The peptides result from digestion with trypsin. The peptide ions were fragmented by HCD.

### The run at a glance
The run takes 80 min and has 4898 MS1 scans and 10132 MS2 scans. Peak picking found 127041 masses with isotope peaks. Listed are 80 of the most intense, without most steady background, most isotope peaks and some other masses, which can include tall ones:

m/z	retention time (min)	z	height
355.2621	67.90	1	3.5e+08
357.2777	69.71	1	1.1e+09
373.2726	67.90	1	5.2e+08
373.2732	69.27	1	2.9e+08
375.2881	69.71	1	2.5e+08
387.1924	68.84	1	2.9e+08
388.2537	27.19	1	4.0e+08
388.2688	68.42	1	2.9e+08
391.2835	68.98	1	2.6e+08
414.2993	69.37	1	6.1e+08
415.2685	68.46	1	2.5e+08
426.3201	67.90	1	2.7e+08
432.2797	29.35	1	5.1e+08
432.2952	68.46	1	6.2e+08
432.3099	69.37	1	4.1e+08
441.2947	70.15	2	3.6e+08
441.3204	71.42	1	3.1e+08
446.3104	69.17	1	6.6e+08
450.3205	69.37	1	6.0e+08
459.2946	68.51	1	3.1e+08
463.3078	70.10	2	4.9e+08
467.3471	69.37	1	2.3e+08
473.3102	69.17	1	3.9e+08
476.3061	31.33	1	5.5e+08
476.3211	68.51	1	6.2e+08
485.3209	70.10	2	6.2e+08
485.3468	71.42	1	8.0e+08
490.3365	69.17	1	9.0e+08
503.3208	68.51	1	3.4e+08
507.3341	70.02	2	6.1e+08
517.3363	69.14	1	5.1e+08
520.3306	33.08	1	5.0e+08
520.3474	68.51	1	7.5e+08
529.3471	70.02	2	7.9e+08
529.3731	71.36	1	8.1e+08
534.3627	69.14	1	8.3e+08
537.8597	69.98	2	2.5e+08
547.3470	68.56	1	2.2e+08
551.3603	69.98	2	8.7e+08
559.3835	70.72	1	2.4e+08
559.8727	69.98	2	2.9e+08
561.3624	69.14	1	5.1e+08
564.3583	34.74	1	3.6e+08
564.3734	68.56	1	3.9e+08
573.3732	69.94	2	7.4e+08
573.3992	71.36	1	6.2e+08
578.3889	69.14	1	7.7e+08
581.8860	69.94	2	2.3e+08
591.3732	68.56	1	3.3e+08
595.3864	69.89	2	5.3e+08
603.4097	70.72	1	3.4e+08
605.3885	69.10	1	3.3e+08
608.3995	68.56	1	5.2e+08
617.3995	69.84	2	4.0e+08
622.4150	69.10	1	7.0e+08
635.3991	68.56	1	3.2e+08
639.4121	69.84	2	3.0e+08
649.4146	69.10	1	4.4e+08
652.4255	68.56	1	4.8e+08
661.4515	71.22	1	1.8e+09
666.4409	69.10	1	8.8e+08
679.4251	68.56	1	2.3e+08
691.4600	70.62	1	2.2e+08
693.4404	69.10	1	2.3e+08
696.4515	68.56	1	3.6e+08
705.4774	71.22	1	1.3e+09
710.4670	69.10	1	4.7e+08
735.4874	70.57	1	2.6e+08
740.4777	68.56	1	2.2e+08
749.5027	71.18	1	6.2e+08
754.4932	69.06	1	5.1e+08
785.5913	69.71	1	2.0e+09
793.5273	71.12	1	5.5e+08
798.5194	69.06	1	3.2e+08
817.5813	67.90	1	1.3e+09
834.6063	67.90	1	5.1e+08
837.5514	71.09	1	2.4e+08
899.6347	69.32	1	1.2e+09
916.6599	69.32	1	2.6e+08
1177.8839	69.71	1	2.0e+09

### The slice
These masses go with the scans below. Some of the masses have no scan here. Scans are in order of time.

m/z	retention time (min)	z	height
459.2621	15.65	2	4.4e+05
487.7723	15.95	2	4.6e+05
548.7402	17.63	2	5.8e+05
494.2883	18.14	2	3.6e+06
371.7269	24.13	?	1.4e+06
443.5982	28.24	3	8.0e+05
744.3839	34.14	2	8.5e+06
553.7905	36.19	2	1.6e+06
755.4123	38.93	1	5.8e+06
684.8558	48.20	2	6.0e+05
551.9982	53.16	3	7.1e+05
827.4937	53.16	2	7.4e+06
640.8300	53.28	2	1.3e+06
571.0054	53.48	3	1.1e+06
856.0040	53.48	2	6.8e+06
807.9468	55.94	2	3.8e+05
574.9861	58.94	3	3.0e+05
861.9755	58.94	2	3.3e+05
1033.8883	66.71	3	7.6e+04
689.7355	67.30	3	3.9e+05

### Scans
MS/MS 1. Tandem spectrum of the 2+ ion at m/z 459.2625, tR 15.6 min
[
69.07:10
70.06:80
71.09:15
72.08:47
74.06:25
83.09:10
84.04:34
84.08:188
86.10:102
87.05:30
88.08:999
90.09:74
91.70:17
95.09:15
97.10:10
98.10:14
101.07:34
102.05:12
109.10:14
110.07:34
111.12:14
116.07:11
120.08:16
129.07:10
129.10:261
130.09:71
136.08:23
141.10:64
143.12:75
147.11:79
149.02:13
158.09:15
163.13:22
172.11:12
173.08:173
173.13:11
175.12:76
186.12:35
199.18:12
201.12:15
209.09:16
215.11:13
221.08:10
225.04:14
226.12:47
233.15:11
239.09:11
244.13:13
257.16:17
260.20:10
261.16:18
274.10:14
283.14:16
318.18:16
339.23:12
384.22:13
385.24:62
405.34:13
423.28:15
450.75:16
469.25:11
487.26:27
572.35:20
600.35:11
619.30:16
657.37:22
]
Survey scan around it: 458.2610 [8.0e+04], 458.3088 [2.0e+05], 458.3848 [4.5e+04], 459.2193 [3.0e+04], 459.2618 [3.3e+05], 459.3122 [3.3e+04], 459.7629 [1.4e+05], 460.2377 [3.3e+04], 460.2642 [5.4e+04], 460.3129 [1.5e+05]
Assignment: RGSVSLGNK
How sure: 0.90
Next best: none in contention
Fragment matches: 147.11: y1; 261.16: y2; 318.18: y3; 487.26: b5; 600.35: b6; 657.37: b7; 129.10: y1-H2O; 130.09: y1-NH3; 244.13: y2-NH3; 469.25: b5-H2O; 572.35: a6; 450.75: prec-NH3 2+; 72.08: V immonium; 84.08: K-NH3 immonium; 86.10: L/I immonium; 87.05: N immonium

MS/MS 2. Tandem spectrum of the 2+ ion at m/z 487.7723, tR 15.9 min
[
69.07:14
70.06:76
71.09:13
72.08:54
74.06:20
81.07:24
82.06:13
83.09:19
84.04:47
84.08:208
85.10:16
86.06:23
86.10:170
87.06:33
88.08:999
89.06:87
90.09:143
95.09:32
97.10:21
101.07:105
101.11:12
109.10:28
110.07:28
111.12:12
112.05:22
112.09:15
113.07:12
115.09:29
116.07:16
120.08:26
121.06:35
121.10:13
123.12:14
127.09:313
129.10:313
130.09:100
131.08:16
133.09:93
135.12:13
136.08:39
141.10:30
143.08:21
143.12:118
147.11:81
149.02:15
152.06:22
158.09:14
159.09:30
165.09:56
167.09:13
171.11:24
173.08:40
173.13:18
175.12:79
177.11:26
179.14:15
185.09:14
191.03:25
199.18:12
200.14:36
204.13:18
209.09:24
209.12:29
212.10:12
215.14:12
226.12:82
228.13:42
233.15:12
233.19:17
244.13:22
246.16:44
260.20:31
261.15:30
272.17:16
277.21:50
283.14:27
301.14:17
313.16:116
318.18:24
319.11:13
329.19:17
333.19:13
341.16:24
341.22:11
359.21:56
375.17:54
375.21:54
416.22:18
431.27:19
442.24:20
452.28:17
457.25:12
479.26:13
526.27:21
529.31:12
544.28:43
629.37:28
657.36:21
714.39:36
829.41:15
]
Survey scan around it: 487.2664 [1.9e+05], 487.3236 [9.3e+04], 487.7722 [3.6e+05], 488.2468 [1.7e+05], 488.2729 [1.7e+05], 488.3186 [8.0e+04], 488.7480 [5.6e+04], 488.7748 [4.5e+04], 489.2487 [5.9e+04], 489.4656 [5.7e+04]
Assignment: (cam)-RGSVSLGNK
How sure: 0.30
Next best: none of these 0.70
Fragment matches: 147.11: y1; 261.15: y2; 318.18: y3; 457.25: b4; 544.28: b5; 657.36: b6; 329.19: b6 2+; 714.39: b7; 129.10: y1-H2O; 130.09: y1-NH3; 244.13: y2-NH3; 341.16: b3-NH3; 526.27: b5-H2O; 629.37: a6; 479.26: prec-NH3 2+; 72.08: V immonium; 84.08: K-NH3 immonium; 86.10: L/I immonium; 87.06: N immonium; 101.11: K immonium; 112.09: R-NH3 immonium

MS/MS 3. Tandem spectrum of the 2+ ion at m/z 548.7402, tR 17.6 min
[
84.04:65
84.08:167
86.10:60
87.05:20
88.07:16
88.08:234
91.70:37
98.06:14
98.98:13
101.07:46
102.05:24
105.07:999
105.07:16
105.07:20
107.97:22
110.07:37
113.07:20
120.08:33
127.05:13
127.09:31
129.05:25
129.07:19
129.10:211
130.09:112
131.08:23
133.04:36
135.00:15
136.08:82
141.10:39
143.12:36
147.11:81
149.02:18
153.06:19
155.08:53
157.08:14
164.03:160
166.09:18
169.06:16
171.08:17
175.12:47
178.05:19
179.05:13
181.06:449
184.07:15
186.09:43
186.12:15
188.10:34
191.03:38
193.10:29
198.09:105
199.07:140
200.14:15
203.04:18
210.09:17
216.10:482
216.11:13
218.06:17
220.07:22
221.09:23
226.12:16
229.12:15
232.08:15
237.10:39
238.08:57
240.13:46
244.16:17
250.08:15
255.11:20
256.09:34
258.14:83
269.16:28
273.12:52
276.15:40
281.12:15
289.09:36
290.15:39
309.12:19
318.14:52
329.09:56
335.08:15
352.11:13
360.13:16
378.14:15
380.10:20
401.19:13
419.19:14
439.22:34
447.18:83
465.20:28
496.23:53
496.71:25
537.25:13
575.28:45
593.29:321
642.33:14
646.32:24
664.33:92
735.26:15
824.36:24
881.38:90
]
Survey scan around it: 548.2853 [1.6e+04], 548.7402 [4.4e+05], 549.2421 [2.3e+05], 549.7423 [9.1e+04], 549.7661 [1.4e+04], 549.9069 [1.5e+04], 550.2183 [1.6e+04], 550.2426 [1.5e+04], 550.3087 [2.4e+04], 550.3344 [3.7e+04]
Assignment: SQGC(cam)APGYEK
How sure: 0.99
Next best: none in contention
Fragment matches: 147.11: y1; 276.15: y2; 439.22: y3; 593.29: y5; 664.33: y6; 824.36: y7; 881.38: y8; 216.10: b2; 273.12: b3; 129.10: y1-H2O; 130.09: y1-NH3; 258.14: y2-H2O; 575.28: y5-H2O; 646.32: y6-H2O; 496.71: y9-NH3 2+; 198.09: b2-H2O; 199.07: b2-NH3; 255.11: b3-H2O; 256.09: b3-NH3; 188.10: a2; 226.12: internal APG; 318.14: internal PGY; 447.18: internal PGYE; 84.04: E-H2O immonium; 84.08: K-NH3 immonium; 101.07: Q immonium; 102.05: E immonium; 133.04: C(cam) immonium; 136.08: Y immonium

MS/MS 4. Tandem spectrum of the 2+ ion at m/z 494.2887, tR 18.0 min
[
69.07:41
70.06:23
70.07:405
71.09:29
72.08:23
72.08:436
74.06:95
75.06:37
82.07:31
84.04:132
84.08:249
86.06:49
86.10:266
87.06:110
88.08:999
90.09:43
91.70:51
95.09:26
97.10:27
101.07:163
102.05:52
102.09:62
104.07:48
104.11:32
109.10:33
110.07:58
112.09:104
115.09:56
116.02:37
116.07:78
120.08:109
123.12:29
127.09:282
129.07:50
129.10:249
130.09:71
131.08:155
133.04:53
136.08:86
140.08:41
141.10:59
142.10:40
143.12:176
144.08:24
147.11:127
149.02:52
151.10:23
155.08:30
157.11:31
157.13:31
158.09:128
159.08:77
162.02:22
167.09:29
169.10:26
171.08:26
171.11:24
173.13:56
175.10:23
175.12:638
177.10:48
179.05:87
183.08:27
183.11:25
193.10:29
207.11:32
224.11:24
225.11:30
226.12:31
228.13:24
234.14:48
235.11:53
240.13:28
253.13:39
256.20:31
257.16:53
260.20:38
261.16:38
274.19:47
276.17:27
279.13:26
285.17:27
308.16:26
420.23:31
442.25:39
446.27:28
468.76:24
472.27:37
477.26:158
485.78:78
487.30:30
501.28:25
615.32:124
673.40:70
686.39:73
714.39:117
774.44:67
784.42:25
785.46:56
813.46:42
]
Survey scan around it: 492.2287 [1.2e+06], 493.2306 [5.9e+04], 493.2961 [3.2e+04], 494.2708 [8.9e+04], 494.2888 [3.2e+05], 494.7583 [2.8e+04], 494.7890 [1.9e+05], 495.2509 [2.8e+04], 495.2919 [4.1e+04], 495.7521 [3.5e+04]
Assignment: (cam)-RTSVNVVR
How sure: 0.40
Next best: none of these 0.60
Fragment matches: 175.12: y1; 274.19: y2; 487.30: y4; 673.40: y6; 774.44: y7; 501.28: b4; 615.32: b5; 308.16: b5 2+; 714.39: b6; 813.46: b7; 157.11: y1-H2O; 158.09: y1-NH3; 257.16: y2-NH3; 285.17: y5-NH3 2+; 686.39: a6; 785.46: a7; 485.78: prec-NH3 2+; 72.08: V immonium; 74.06: T immonium; 87.06: N immonium; 112.09: R-NH3 immonium

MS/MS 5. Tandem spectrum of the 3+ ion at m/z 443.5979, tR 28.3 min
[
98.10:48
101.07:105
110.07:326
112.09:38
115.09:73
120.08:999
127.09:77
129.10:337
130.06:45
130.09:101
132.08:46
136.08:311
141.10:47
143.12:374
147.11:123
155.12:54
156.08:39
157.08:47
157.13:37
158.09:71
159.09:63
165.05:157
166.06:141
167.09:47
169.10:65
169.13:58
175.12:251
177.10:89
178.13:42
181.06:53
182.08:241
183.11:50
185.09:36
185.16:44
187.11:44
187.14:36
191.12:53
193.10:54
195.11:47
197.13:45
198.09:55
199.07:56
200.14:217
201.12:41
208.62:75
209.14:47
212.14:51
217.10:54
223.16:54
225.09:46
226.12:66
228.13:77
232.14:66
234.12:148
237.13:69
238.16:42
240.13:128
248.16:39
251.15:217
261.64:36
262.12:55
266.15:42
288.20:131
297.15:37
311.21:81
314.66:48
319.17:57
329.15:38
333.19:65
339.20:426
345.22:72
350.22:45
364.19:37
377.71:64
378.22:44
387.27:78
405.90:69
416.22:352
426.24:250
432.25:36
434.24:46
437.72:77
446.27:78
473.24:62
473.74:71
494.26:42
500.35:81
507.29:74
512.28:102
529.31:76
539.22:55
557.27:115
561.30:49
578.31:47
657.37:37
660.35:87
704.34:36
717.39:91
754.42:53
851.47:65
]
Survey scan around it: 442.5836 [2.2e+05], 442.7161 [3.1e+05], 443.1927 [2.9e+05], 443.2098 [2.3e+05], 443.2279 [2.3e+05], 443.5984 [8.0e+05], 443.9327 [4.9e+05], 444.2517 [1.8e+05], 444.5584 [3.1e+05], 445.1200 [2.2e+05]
Assignment: IHVKPPQLPSGR
How sure: 0.99
Next best: none in contention
Fragment matches: 175.12: y1; 232.14: y2; 319.17: y3; 416.22: y4; 208.62: y4 2+; 529.31: y5; 657.37: y6; 754.42: y7; 377.71: y7 2+; 851.47: y8; 426.24: y8 2+; 405.90: y11 3+; 251.15: b2; 350.22: b3; 158.09: y1-NH3; 512.28: y5-NH3; 223.16: a2; 339.20: internal PQL; 101.07: Q immonium; 110.07: H immonium; 112.09: R-NH3 immonium

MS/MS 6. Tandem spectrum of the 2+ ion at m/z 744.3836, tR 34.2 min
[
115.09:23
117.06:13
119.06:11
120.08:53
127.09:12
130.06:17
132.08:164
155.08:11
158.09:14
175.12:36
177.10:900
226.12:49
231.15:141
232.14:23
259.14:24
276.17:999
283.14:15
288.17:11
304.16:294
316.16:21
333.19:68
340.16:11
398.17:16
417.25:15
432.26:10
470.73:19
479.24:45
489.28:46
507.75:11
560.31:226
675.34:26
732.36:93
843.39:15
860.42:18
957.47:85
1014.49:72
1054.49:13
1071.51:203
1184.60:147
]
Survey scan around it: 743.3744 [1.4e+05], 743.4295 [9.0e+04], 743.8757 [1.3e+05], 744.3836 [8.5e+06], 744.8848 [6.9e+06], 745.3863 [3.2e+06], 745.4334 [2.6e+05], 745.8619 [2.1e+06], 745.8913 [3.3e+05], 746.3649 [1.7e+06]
Assignment: (cam)-FVIGGPQGDAGVTGR
How sure: 0.70
Next best: none of these 0.30
Fragment matches: 175.12: y1; 232.14: y2; 333.19: y3; 432.26: y4; 489.28: y5; 560.31: y6; 675.34: y7; 732.36: y8; 860.42: y9; 957.47: y10; 479.24: y10 2+; 1014.49: y11; 507.75: y11 2+; 1071.51: y12; 1184.60: y13; 304.16: b2; 417.25: b3; 158.09: y1-NH3; 316.16: y3-NH3; 843.39: y9-NH3; 470.73: y10-NH3 2+; 1054.49: y12-NH3; 177.10: a1; 276.17: a2; 127.09: internal GP-CO; 155.08: internal GP; 226.12: internal PQ; 283.14: internal GPQ; 340.16: internal GGPQ; 398.17: internal PQGD; 120.08: F immonium

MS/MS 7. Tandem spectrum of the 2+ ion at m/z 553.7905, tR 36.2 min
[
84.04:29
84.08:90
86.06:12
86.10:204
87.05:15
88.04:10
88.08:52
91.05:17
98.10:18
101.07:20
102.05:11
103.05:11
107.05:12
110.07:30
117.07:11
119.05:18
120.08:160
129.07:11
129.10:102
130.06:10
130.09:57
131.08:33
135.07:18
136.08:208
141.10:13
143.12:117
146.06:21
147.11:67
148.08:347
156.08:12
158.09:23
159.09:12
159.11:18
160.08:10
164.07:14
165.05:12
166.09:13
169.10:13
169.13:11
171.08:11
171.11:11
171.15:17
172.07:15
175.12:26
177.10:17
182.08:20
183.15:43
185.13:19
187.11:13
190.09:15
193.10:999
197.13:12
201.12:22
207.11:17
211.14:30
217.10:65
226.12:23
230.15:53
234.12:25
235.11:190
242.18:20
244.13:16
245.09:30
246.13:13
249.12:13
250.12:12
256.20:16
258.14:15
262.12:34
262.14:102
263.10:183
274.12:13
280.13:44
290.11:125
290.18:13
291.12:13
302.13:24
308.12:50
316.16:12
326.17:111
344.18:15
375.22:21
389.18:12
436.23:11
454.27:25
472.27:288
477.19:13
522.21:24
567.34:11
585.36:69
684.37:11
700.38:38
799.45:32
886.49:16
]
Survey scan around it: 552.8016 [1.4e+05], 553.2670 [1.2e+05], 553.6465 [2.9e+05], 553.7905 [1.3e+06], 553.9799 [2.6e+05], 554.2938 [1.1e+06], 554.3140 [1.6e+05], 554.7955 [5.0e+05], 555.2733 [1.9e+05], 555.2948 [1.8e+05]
Assignment: (cam)-YSVDIPLDK
How sure: 0.90
Next best: none in contention
Fragment matches: 147.11: y1; 262.14: y2; 375.22: y3; 472.27: y4; 585.36: y5; 700.38: y6; 799.45: y7; 886.49: y8; 308.12: b2; 522.21: b4; 129.10: y1-H2O; 130.09: y1-NH3; 244.13: y2-H2O; 454.27: y4-H2O; 567.34: y5-H2O; 290.11: b2-H2O; 389.18: b3-H2O; 193.10: a1; 280.13: a2; 159.11: internal SV-CO; 169.10: internal SV-H2O; 183.15: internal IP-CO; 187.11: internal SV; 211.14: internal IP; 302.13: internal SVD; 326.17: internal DIP; 84.08: K-NH3 immonium; 86.10: L/I immonium; 88.04: D immonium; 136.08: Y immonium

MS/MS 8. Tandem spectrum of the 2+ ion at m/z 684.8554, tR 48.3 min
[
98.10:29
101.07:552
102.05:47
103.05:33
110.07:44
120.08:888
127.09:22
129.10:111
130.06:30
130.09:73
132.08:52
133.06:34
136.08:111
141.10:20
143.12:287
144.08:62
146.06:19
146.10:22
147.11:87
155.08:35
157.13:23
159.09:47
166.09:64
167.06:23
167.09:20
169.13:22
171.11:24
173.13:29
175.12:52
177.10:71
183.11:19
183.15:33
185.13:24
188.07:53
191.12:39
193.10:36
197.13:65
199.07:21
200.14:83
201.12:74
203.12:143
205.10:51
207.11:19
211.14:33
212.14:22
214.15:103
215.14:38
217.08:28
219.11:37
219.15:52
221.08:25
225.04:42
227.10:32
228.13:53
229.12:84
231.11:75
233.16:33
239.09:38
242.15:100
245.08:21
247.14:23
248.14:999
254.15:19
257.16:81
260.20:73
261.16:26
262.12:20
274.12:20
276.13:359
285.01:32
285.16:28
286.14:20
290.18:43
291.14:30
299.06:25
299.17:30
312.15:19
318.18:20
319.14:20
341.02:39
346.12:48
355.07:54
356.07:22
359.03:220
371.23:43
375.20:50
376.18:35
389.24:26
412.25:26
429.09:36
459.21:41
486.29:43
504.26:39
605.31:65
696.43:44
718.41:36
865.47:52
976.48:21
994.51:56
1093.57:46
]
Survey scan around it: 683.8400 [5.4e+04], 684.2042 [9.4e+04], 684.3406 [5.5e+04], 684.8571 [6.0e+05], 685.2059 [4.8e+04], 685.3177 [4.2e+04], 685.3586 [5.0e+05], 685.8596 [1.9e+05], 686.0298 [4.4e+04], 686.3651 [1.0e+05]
Assignment: (cam)-AFVEFLTDEIK
How sure: 0.70
Next best: none of these 0.30
Fragment matches: 147.11: y1; 260.20: y2; 389.24: y3; 504.26: y4; 605.31: y5; 865.47: y7; 994.51: y8; 1093.57: y9; 276.13: b2; 375.20: b3; 129.10: y1-H2O; 130.09: y1-NH3; 371.23: y3-H2O; 101.07: a1; 248.14: a2; 197.13: internal LT-H2O; 199.07: internal TD-H2O; 201.12: internal VE-CO; 215.14: internal LT; 217.08: internal TD; 219.15: internal FV-CO; 229.12: internal VE; 233.16: internal FL-CO; 245.08: internal DE; 247.14: internal FV; 261.16: internal FL; 346.12: internal TDE; 376.18: internal FVE; 102.05: E immonium; 120.08: F immonium

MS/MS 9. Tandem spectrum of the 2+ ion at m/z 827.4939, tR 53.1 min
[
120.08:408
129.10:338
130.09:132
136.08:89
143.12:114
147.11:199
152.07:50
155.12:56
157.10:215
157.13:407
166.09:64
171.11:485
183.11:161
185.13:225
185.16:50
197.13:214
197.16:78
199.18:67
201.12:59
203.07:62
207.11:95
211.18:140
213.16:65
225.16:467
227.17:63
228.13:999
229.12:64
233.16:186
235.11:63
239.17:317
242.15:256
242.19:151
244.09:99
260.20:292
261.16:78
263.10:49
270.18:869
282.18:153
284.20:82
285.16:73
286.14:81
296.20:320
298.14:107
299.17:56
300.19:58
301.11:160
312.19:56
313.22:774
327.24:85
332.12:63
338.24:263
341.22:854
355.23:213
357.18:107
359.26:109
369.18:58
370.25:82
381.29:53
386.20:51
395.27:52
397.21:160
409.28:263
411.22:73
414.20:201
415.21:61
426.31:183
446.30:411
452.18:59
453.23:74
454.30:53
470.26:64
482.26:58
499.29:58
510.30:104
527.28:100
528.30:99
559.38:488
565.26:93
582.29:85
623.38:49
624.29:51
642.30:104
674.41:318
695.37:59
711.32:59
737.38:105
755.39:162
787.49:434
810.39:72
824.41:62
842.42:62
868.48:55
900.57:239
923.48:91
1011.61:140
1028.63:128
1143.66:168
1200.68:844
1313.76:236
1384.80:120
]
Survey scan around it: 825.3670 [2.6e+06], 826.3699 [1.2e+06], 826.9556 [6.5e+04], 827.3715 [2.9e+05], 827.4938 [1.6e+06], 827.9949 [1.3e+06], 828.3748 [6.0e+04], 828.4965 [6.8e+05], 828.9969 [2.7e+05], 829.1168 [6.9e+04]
Assignment: IGVAIGDQILDLSVIK
How sure: 0.99
Next best: none in contention
Fragment matches: 147.11: y1; 260.20: y2; 359.26: y3; 446.30: y4; 559.38: y5; 674.41: y6; 787.49: y7; 900.57: y8; 1028.63: y9; 1143.66: y10; 1200.68: y11; 1313.76: y12; 1384.80: y13; 171.11: b2; 270.18: b3; 341.22: b4; 454.30: b5; 129.10: y1-H2O; 130.09: y1-NH3; 1011.61: y9-NH3; 737.38: b8-NH3; 143.12: a2; 242.19: a3; 313.22: a4; 426.31: a5; 228.13: internal GVA; 242.15: internal AIG; 282.18: internal LSV-H2O; 284.20: internal VAI; 286.14: internal IGD; 300.19: internal LSV; 301.11: internal GDQ; 355.23: internal QIL; 357.18: internal DQI; 414.20: internal IGDQ; 415.21: internal DLSV; 470.26: internal DQIL

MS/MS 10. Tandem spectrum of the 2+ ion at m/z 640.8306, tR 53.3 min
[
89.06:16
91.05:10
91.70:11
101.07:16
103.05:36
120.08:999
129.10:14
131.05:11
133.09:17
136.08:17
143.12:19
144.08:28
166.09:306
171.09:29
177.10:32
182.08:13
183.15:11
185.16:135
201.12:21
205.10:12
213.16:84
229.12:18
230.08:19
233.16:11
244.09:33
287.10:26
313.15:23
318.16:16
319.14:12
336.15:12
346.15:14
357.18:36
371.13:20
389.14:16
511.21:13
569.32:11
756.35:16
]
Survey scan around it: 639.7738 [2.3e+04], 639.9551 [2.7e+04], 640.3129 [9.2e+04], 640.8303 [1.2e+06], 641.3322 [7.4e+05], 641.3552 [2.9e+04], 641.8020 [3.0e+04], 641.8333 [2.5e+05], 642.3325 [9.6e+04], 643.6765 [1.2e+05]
Assignment: LVIDQIDNGFF
How sure: 0.45
Next best: none of these 0.55
Fragment matches: 166.09: y1; 313.15: y2; 213.16: b2; 569.32: b5; 185.16: a2; 177.10: internal GF-CO; 201.12: internal ID-CO; 205.10: internal GF; 229.12: internal ID; 230.08: internal DN; 244.09: internal DQ; 287.10: internal DNG; 357.18: internal IDQ; 101.07: Q immonium; 120.08: F immonium

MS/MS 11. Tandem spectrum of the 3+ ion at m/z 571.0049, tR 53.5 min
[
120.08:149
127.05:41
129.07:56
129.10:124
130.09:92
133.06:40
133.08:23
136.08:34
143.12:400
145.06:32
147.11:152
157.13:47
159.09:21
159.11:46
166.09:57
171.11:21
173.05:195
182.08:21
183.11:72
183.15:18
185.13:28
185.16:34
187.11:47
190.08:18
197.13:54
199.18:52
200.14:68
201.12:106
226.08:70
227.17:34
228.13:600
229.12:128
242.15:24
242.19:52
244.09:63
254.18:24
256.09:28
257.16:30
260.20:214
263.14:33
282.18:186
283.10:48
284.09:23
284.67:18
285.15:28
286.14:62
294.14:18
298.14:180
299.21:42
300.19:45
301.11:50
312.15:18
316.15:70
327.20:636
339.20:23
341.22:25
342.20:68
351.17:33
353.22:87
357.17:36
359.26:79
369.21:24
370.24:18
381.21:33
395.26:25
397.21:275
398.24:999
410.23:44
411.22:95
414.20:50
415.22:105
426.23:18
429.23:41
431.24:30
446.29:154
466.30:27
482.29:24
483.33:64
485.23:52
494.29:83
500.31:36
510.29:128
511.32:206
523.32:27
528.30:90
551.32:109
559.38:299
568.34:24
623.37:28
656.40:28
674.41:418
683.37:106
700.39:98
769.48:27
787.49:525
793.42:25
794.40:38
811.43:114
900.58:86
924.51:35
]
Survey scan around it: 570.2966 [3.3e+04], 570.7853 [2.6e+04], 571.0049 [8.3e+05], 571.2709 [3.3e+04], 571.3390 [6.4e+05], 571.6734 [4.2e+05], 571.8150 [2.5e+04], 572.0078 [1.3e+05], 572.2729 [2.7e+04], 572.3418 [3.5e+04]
Compared with scan 9, this peptide measures about 57.02 Da heavier. The peaks in common include scan 9's y1, y2, y3, y4, y5, y6, y7 and y8. Moved by the same mass: that scan's b2 to 228.13, b3 to 327.20, b4 to 398.24, b5 to 511.32.
Assignment: (cam)-IGVAIGDQILDLSVIK
How sure: 0.90
Next best: none in contention
Fragment matches: 147.11: y1; 260.20: y2; 359.26: y3; 446.29: y4; 559.38: y5; 674.41: y6; 787.49: y7; 900.58: y8; 171.11: b1; 228.13: b2; 327.20: b3; 398.24: b4; 511.32: b5; 568.34: b6; 683.37: b7; 811.43: b8; 924.51: b9; 129.10: y1-H2O; 130.09: y1-NH3; 242.19: y2-H2O; 656.40: y6-H2O; 769.48: y7-H2O; 793.42: b8-H2O; 794.40: b8-NH3; 143.12: a1; 200.14: a2; 299.21: a3; 370.24: a4; 483.33: a5; 145.06: internal GD-CO; 157.13: internal AI-CO; 159.11: internal SV-CO; 173.05: internal GD; 183.11: internal LS-H2O; 185.13: internal AI; 187.11: internal SV; 199.18: internal IL-CO; 201.12: internal LS; 227.17: internal IL; 229.12: internal LD; 242.15: internal QI; 244.09: internal DQ; 282.18: internal LSV-H2O; 286.14: internal IGD; 298.14: internal DLS-H2O; 300.19: internal LSV; 301.11: internal GDQ; 316.15: internal DLS; 341.22: internal GVAI; 342.20: internal ILD; 357.17: internal DQI; 414.20: internal IGDQ; 415.22: internal DLSV; 429.23: internal LDLS

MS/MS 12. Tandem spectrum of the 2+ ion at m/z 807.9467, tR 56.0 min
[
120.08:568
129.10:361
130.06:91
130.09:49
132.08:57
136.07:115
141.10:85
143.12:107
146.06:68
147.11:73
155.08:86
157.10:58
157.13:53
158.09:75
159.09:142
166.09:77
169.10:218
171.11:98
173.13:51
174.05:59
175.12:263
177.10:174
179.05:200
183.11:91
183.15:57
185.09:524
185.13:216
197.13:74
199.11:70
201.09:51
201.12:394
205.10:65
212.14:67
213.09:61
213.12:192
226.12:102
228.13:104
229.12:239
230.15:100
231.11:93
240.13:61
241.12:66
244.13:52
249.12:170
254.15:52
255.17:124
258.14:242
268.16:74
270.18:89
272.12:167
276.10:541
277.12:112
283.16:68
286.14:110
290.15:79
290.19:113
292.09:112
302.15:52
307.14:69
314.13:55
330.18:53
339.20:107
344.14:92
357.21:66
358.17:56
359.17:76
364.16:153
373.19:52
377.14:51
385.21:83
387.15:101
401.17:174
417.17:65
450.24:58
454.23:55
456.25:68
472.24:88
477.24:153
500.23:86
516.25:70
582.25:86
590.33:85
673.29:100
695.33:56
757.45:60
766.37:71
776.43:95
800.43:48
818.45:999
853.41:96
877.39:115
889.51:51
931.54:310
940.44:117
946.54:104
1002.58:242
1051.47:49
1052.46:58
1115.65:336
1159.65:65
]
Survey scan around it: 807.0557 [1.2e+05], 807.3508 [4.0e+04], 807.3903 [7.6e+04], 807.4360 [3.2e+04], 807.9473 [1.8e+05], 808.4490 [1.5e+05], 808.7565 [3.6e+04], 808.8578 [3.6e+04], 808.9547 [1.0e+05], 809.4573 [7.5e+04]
Assignment: DLDGVLALPSIAGAFR
How sure: 0.99
Next best: none in contention
Fragment matches: 175.12: y1; 450.24: y4; 818.45: y8; 931.54: y9; 1002.58: y10; 1115.65: y11; 229.12: b2; 344.14: b3; 401.17: b4; 500.23: b5; 158.09: y1-NH3; 800.43: y8-H2O; 201.12: a2; 472.24: a5; 270.18: internal GVL; 272.12: internal DGV; 286.14: internal LDG; 385.21: internal LDGV; 120.08: F immonium

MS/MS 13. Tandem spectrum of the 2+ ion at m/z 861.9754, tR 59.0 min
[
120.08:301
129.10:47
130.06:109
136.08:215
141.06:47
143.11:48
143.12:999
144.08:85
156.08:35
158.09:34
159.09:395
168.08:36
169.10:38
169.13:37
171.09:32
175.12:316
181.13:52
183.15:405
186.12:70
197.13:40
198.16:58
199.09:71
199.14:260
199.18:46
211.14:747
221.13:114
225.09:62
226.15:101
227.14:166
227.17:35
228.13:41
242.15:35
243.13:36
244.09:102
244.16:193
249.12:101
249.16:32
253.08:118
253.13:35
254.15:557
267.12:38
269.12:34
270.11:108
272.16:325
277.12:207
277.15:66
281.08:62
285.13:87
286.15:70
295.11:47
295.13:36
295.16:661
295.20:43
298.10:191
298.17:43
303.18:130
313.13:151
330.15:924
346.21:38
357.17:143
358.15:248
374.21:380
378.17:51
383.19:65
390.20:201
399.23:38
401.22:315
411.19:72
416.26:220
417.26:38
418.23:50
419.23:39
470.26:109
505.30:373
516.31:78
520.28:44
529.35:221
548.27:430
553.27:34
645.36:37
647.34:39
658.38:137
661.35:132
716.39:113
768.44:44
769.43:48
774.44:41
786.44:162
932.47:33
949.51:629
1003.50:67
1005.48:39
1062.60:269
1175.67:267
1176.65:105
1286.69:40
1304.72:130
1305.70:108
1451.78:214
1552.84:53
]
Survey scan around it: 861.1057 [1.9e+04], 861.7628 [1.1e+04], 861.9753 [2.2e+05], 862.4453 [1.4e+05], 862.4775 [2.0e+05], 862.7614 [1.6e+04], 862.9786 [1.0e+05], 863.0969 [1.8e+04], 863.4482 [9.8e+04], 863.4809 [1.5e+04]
Assignment: (cam)-ITFELIYQELLQR
How sure: 0.90
Next best: none in contention
Fragment matches: 175.12: y1; 303.18: y2; 416.26: y3; 529.35: y4; 658.38: y5; 786.44: y6; 949.51: y7; 1062.60: y8; 1175.67: y9; 1304.72: y10; 1451.78: y11; 1552.84: y12; 272.16: b2; 419.23: b3; 548.27: b4; 661.35: b5; 774.44: b6; 158.09: y1-NH3; 286.15: y2-NH3; 399.23: y3-NH3; 768.44: y6-H2O; 932.47: y7-NH3; 254.15: b2-H2O; 401.22: b3-H2O; 143.12: a1; 244.16: a2; 520.28: a4; 199.18: internal LI-CO; 221.13: internal TF-CO; 227.17: internal LI; 242.15: internal LQ; 243.13: internal EL; 249.12: internal TF; 249.16: internal IY-CO; 277.12: internal FE; 277.15: internal IY; 378.17: internal TFE; 390.20: internal FEL; 120.08: F immonium; 136.08: Y immonium

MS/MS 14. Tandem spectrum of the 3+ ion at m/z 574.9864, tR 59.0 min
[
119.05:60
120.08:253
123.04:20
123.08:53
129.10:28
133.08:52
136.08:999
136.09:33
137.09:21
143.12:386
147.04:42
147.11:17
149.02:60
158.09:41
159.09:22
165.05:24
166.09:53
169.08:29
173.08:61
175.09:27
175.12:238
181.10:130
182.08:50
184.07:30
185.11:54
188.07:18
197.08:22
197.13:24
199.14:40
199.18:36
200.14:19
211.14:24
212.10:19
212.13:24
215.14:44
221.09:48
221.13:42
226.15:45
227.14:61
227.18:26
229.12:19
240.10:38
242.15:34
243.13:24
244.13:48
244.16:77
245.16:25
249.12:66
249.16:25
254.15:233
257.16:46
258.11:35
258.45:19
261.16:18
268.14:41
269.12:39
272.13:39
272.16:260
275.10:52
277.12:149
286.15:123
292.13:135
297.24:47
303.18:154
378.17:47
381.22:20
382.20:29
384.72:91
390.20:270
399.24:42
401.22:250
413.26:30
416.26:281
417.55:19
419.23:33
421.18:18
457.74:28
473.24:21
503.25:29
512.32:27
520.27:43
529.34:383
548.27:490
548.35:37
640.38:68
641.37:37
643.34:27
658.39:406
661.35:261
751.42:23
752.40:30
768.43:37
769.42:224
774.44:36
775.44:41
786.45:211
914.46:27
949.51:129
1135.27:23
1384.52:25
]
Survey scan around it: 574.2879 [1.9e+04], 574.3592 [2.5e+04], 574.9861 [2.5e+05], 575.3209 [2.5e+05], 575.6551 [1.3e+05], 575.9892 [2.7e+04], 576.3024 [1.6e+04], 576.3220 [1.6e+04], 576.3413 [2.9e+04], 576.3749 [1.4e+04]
The same neutral mass as scan 13, in a different charge state and at about the same time. Recurring here: that scan's b6, y1, y2, y3, y4, y5, y6 and y7.
Assignment: (cam)-ITFELIYQELLQR
How sure: 0.75
Next best: none of these 0.25
Fragment matches: 175.12: y1; 303.18: y2; 416.26: y3; 529.34: y4; 658.39: y5; 786.45: y6; 949.51: y7; 272.16: b2; 419.23: b3; 548.27: b4; 661.35: b5; 774.44: b6; 158.09: y1-NH3; 286.15: y2-NH3; 399.24: y3-NH3; 512.32: y4-NH3; 640.38: y5-H2O; 768.43: y6-H2O; 769.42: y6-NH3; 384.72: y6-H2O 2+; 254.15: b2-H2O; 401.22: b3-H2O; 643.34: b5-H2O; 143.12: a1; 244.16: a2; 520.27: a4; 199.18: internal LI-CO; 215.14: internal EL-CO; 221.13: internal TF-CO; 227.18: internal LI; 240.10: internal QE-H2O; 242.15: internal LQ; 243.13: internal EL; 249.12: internal TF; 258.11: internal QE; 277.12: internal FE; 292.13: internal YQ; 378.17: internal TFE; 390.20: internal FEL; 120.08: F immonium; 136.08: Y immonium

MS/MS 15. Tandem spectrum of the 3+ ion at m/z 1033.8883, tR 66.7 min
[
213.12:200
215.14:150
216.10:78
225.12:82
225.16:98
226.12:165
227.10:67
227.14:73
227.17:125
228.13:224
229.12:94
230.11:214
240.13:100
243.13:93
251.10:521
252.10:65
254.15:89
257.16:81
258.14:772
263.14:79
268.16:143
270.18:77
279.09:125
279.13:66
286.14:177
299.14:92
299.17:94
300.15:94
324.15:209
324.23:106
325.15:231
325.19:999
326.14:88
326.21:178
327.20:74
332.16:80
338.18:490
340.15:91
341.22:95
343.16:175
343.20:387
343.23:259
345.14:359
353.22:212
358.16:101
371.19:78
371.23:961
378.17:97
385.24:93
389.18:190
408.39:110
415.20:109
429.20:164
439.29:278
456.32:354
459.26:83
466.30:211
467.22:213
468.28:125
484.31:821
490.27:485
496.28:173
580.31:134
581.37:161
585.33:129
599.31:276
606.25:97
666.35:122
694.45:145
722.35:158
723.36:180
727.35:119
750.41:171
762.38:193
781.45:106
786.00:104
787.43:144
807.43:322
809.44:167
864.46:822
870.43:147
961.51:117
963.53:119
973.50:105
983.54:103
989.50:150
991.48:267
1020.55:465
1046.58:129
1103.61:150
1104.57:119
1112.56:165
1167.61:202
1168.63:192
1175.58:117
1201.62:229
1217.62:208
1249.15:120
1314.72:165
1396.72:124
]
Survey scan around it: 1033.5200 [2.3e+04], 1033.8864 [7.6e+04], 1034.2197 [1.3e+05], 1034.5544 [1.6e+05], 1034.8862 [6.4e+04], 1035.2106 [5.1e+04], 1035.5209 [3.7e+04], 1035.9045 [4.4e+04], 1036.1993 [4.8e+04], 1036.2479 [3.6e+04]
Assignment: (cam)-ATLFLPPEPGPFPGIIDLFGVGGGLLEYR
How sure: 0.40
Next best: none of these 0.60
Fragment matches: 338.18: y2; 467.22: y3; 580.31: y4; 750.41: y6; 807.43: y7; 864.46: y8; 963.53: y9; 1020.55: y10; 1167.61: y11; 1249.15: y24 2+; 230.11: b2; 343.20: b3; 490.27: b4; 325.19: b3-H2O; 585.33: b5-H2O; 228.13: internal GGL; 268.16: internal PGI; 324.15: internal PPE; 341.22: internal GGLL; 496.28: internal PGIID

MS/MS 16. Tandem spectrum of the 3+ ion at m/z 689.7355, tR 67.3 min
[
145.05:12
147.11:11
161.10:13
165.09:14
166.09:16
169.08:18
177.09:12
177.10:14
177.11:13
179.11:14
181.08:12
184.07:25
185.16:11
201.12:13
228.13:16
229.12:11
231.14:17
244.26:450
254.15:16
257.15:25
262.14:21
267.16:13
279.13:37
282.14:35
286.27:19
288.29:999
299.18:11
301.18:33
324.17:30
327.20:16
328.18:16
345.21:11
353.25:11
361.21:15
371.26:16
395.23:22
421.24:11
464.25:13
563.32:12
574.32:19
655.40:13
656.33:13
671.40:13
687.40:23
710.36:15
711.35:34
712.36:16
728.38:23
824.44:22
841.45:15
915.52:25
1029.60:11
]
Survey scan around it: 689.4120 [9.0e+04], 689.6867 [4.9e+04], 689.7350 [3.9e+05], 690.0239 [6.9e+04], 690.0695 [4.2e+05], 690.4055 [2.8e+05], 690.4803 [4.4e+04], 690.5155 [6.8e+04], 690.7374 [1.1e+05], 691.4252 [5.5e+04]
Assignment: (cam)-QILC(cam)VGLVVLDIINVVDK
How sure: 0.35
Next best: none of these 0.65
Fragment matches: 147.11: y1; 262.14: y2; 361.21: y3; 574.32: y5; 687.40: y6; 915.52: y8; 728.38: b6; 841.45: b7; 282.14: b2-NH3; 395.23: b3-NH3; 710.36: b6-H2O; 711.35: b6-NH3; 824.44: b7-NH3

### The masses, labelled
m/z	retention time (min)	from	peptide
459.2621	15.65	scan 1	RGSVSLGNK
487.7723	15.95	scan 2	(cam)-RGSVSLGNK (only a guess)
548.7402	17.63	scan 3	SQGC(cam)APGYEK
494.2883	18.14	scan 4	(cam)-RTSVNVVR (only a guess)
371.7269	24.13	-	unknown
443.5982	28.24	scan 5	IHVKPPQLPSGR
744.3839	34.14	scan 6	(cam)-FVIGGPQGDAGVTGR (uncertain)
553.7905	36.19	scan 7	(cam)-YSVDIPLDK
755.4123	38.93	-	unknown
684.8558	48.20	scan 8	(cam)-AFVEFLTDEIK (uncertain)
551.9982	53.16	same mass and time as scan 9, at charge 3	IGVAIGDQILDLSVIK
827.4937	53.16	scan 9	IGVAIGDQILDLSVIK
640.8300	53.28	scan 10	LVIDQIDNGFF (only a guess)
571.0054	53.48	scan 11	(cam)-IGVAIGDQILDLSVIK
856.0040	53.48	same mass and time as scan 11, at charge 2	(cam)-IGVAIGDQILDLSVIK
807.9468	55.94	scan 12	DLDGVLALPSIAGAFR
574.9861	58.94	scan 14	(cam)-ITFELIYQELLQR (uncertain)
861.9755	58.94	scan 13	(cam)-ITFELIYQELLQR
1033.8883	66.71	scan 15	(cam)-ATLFLPPEPGPFPGIIDLFGVGGGLLEYR (only a guess)
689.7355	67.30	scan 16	(cam)-QILC(cam)VGLVVLDIINVVDK (only a guess)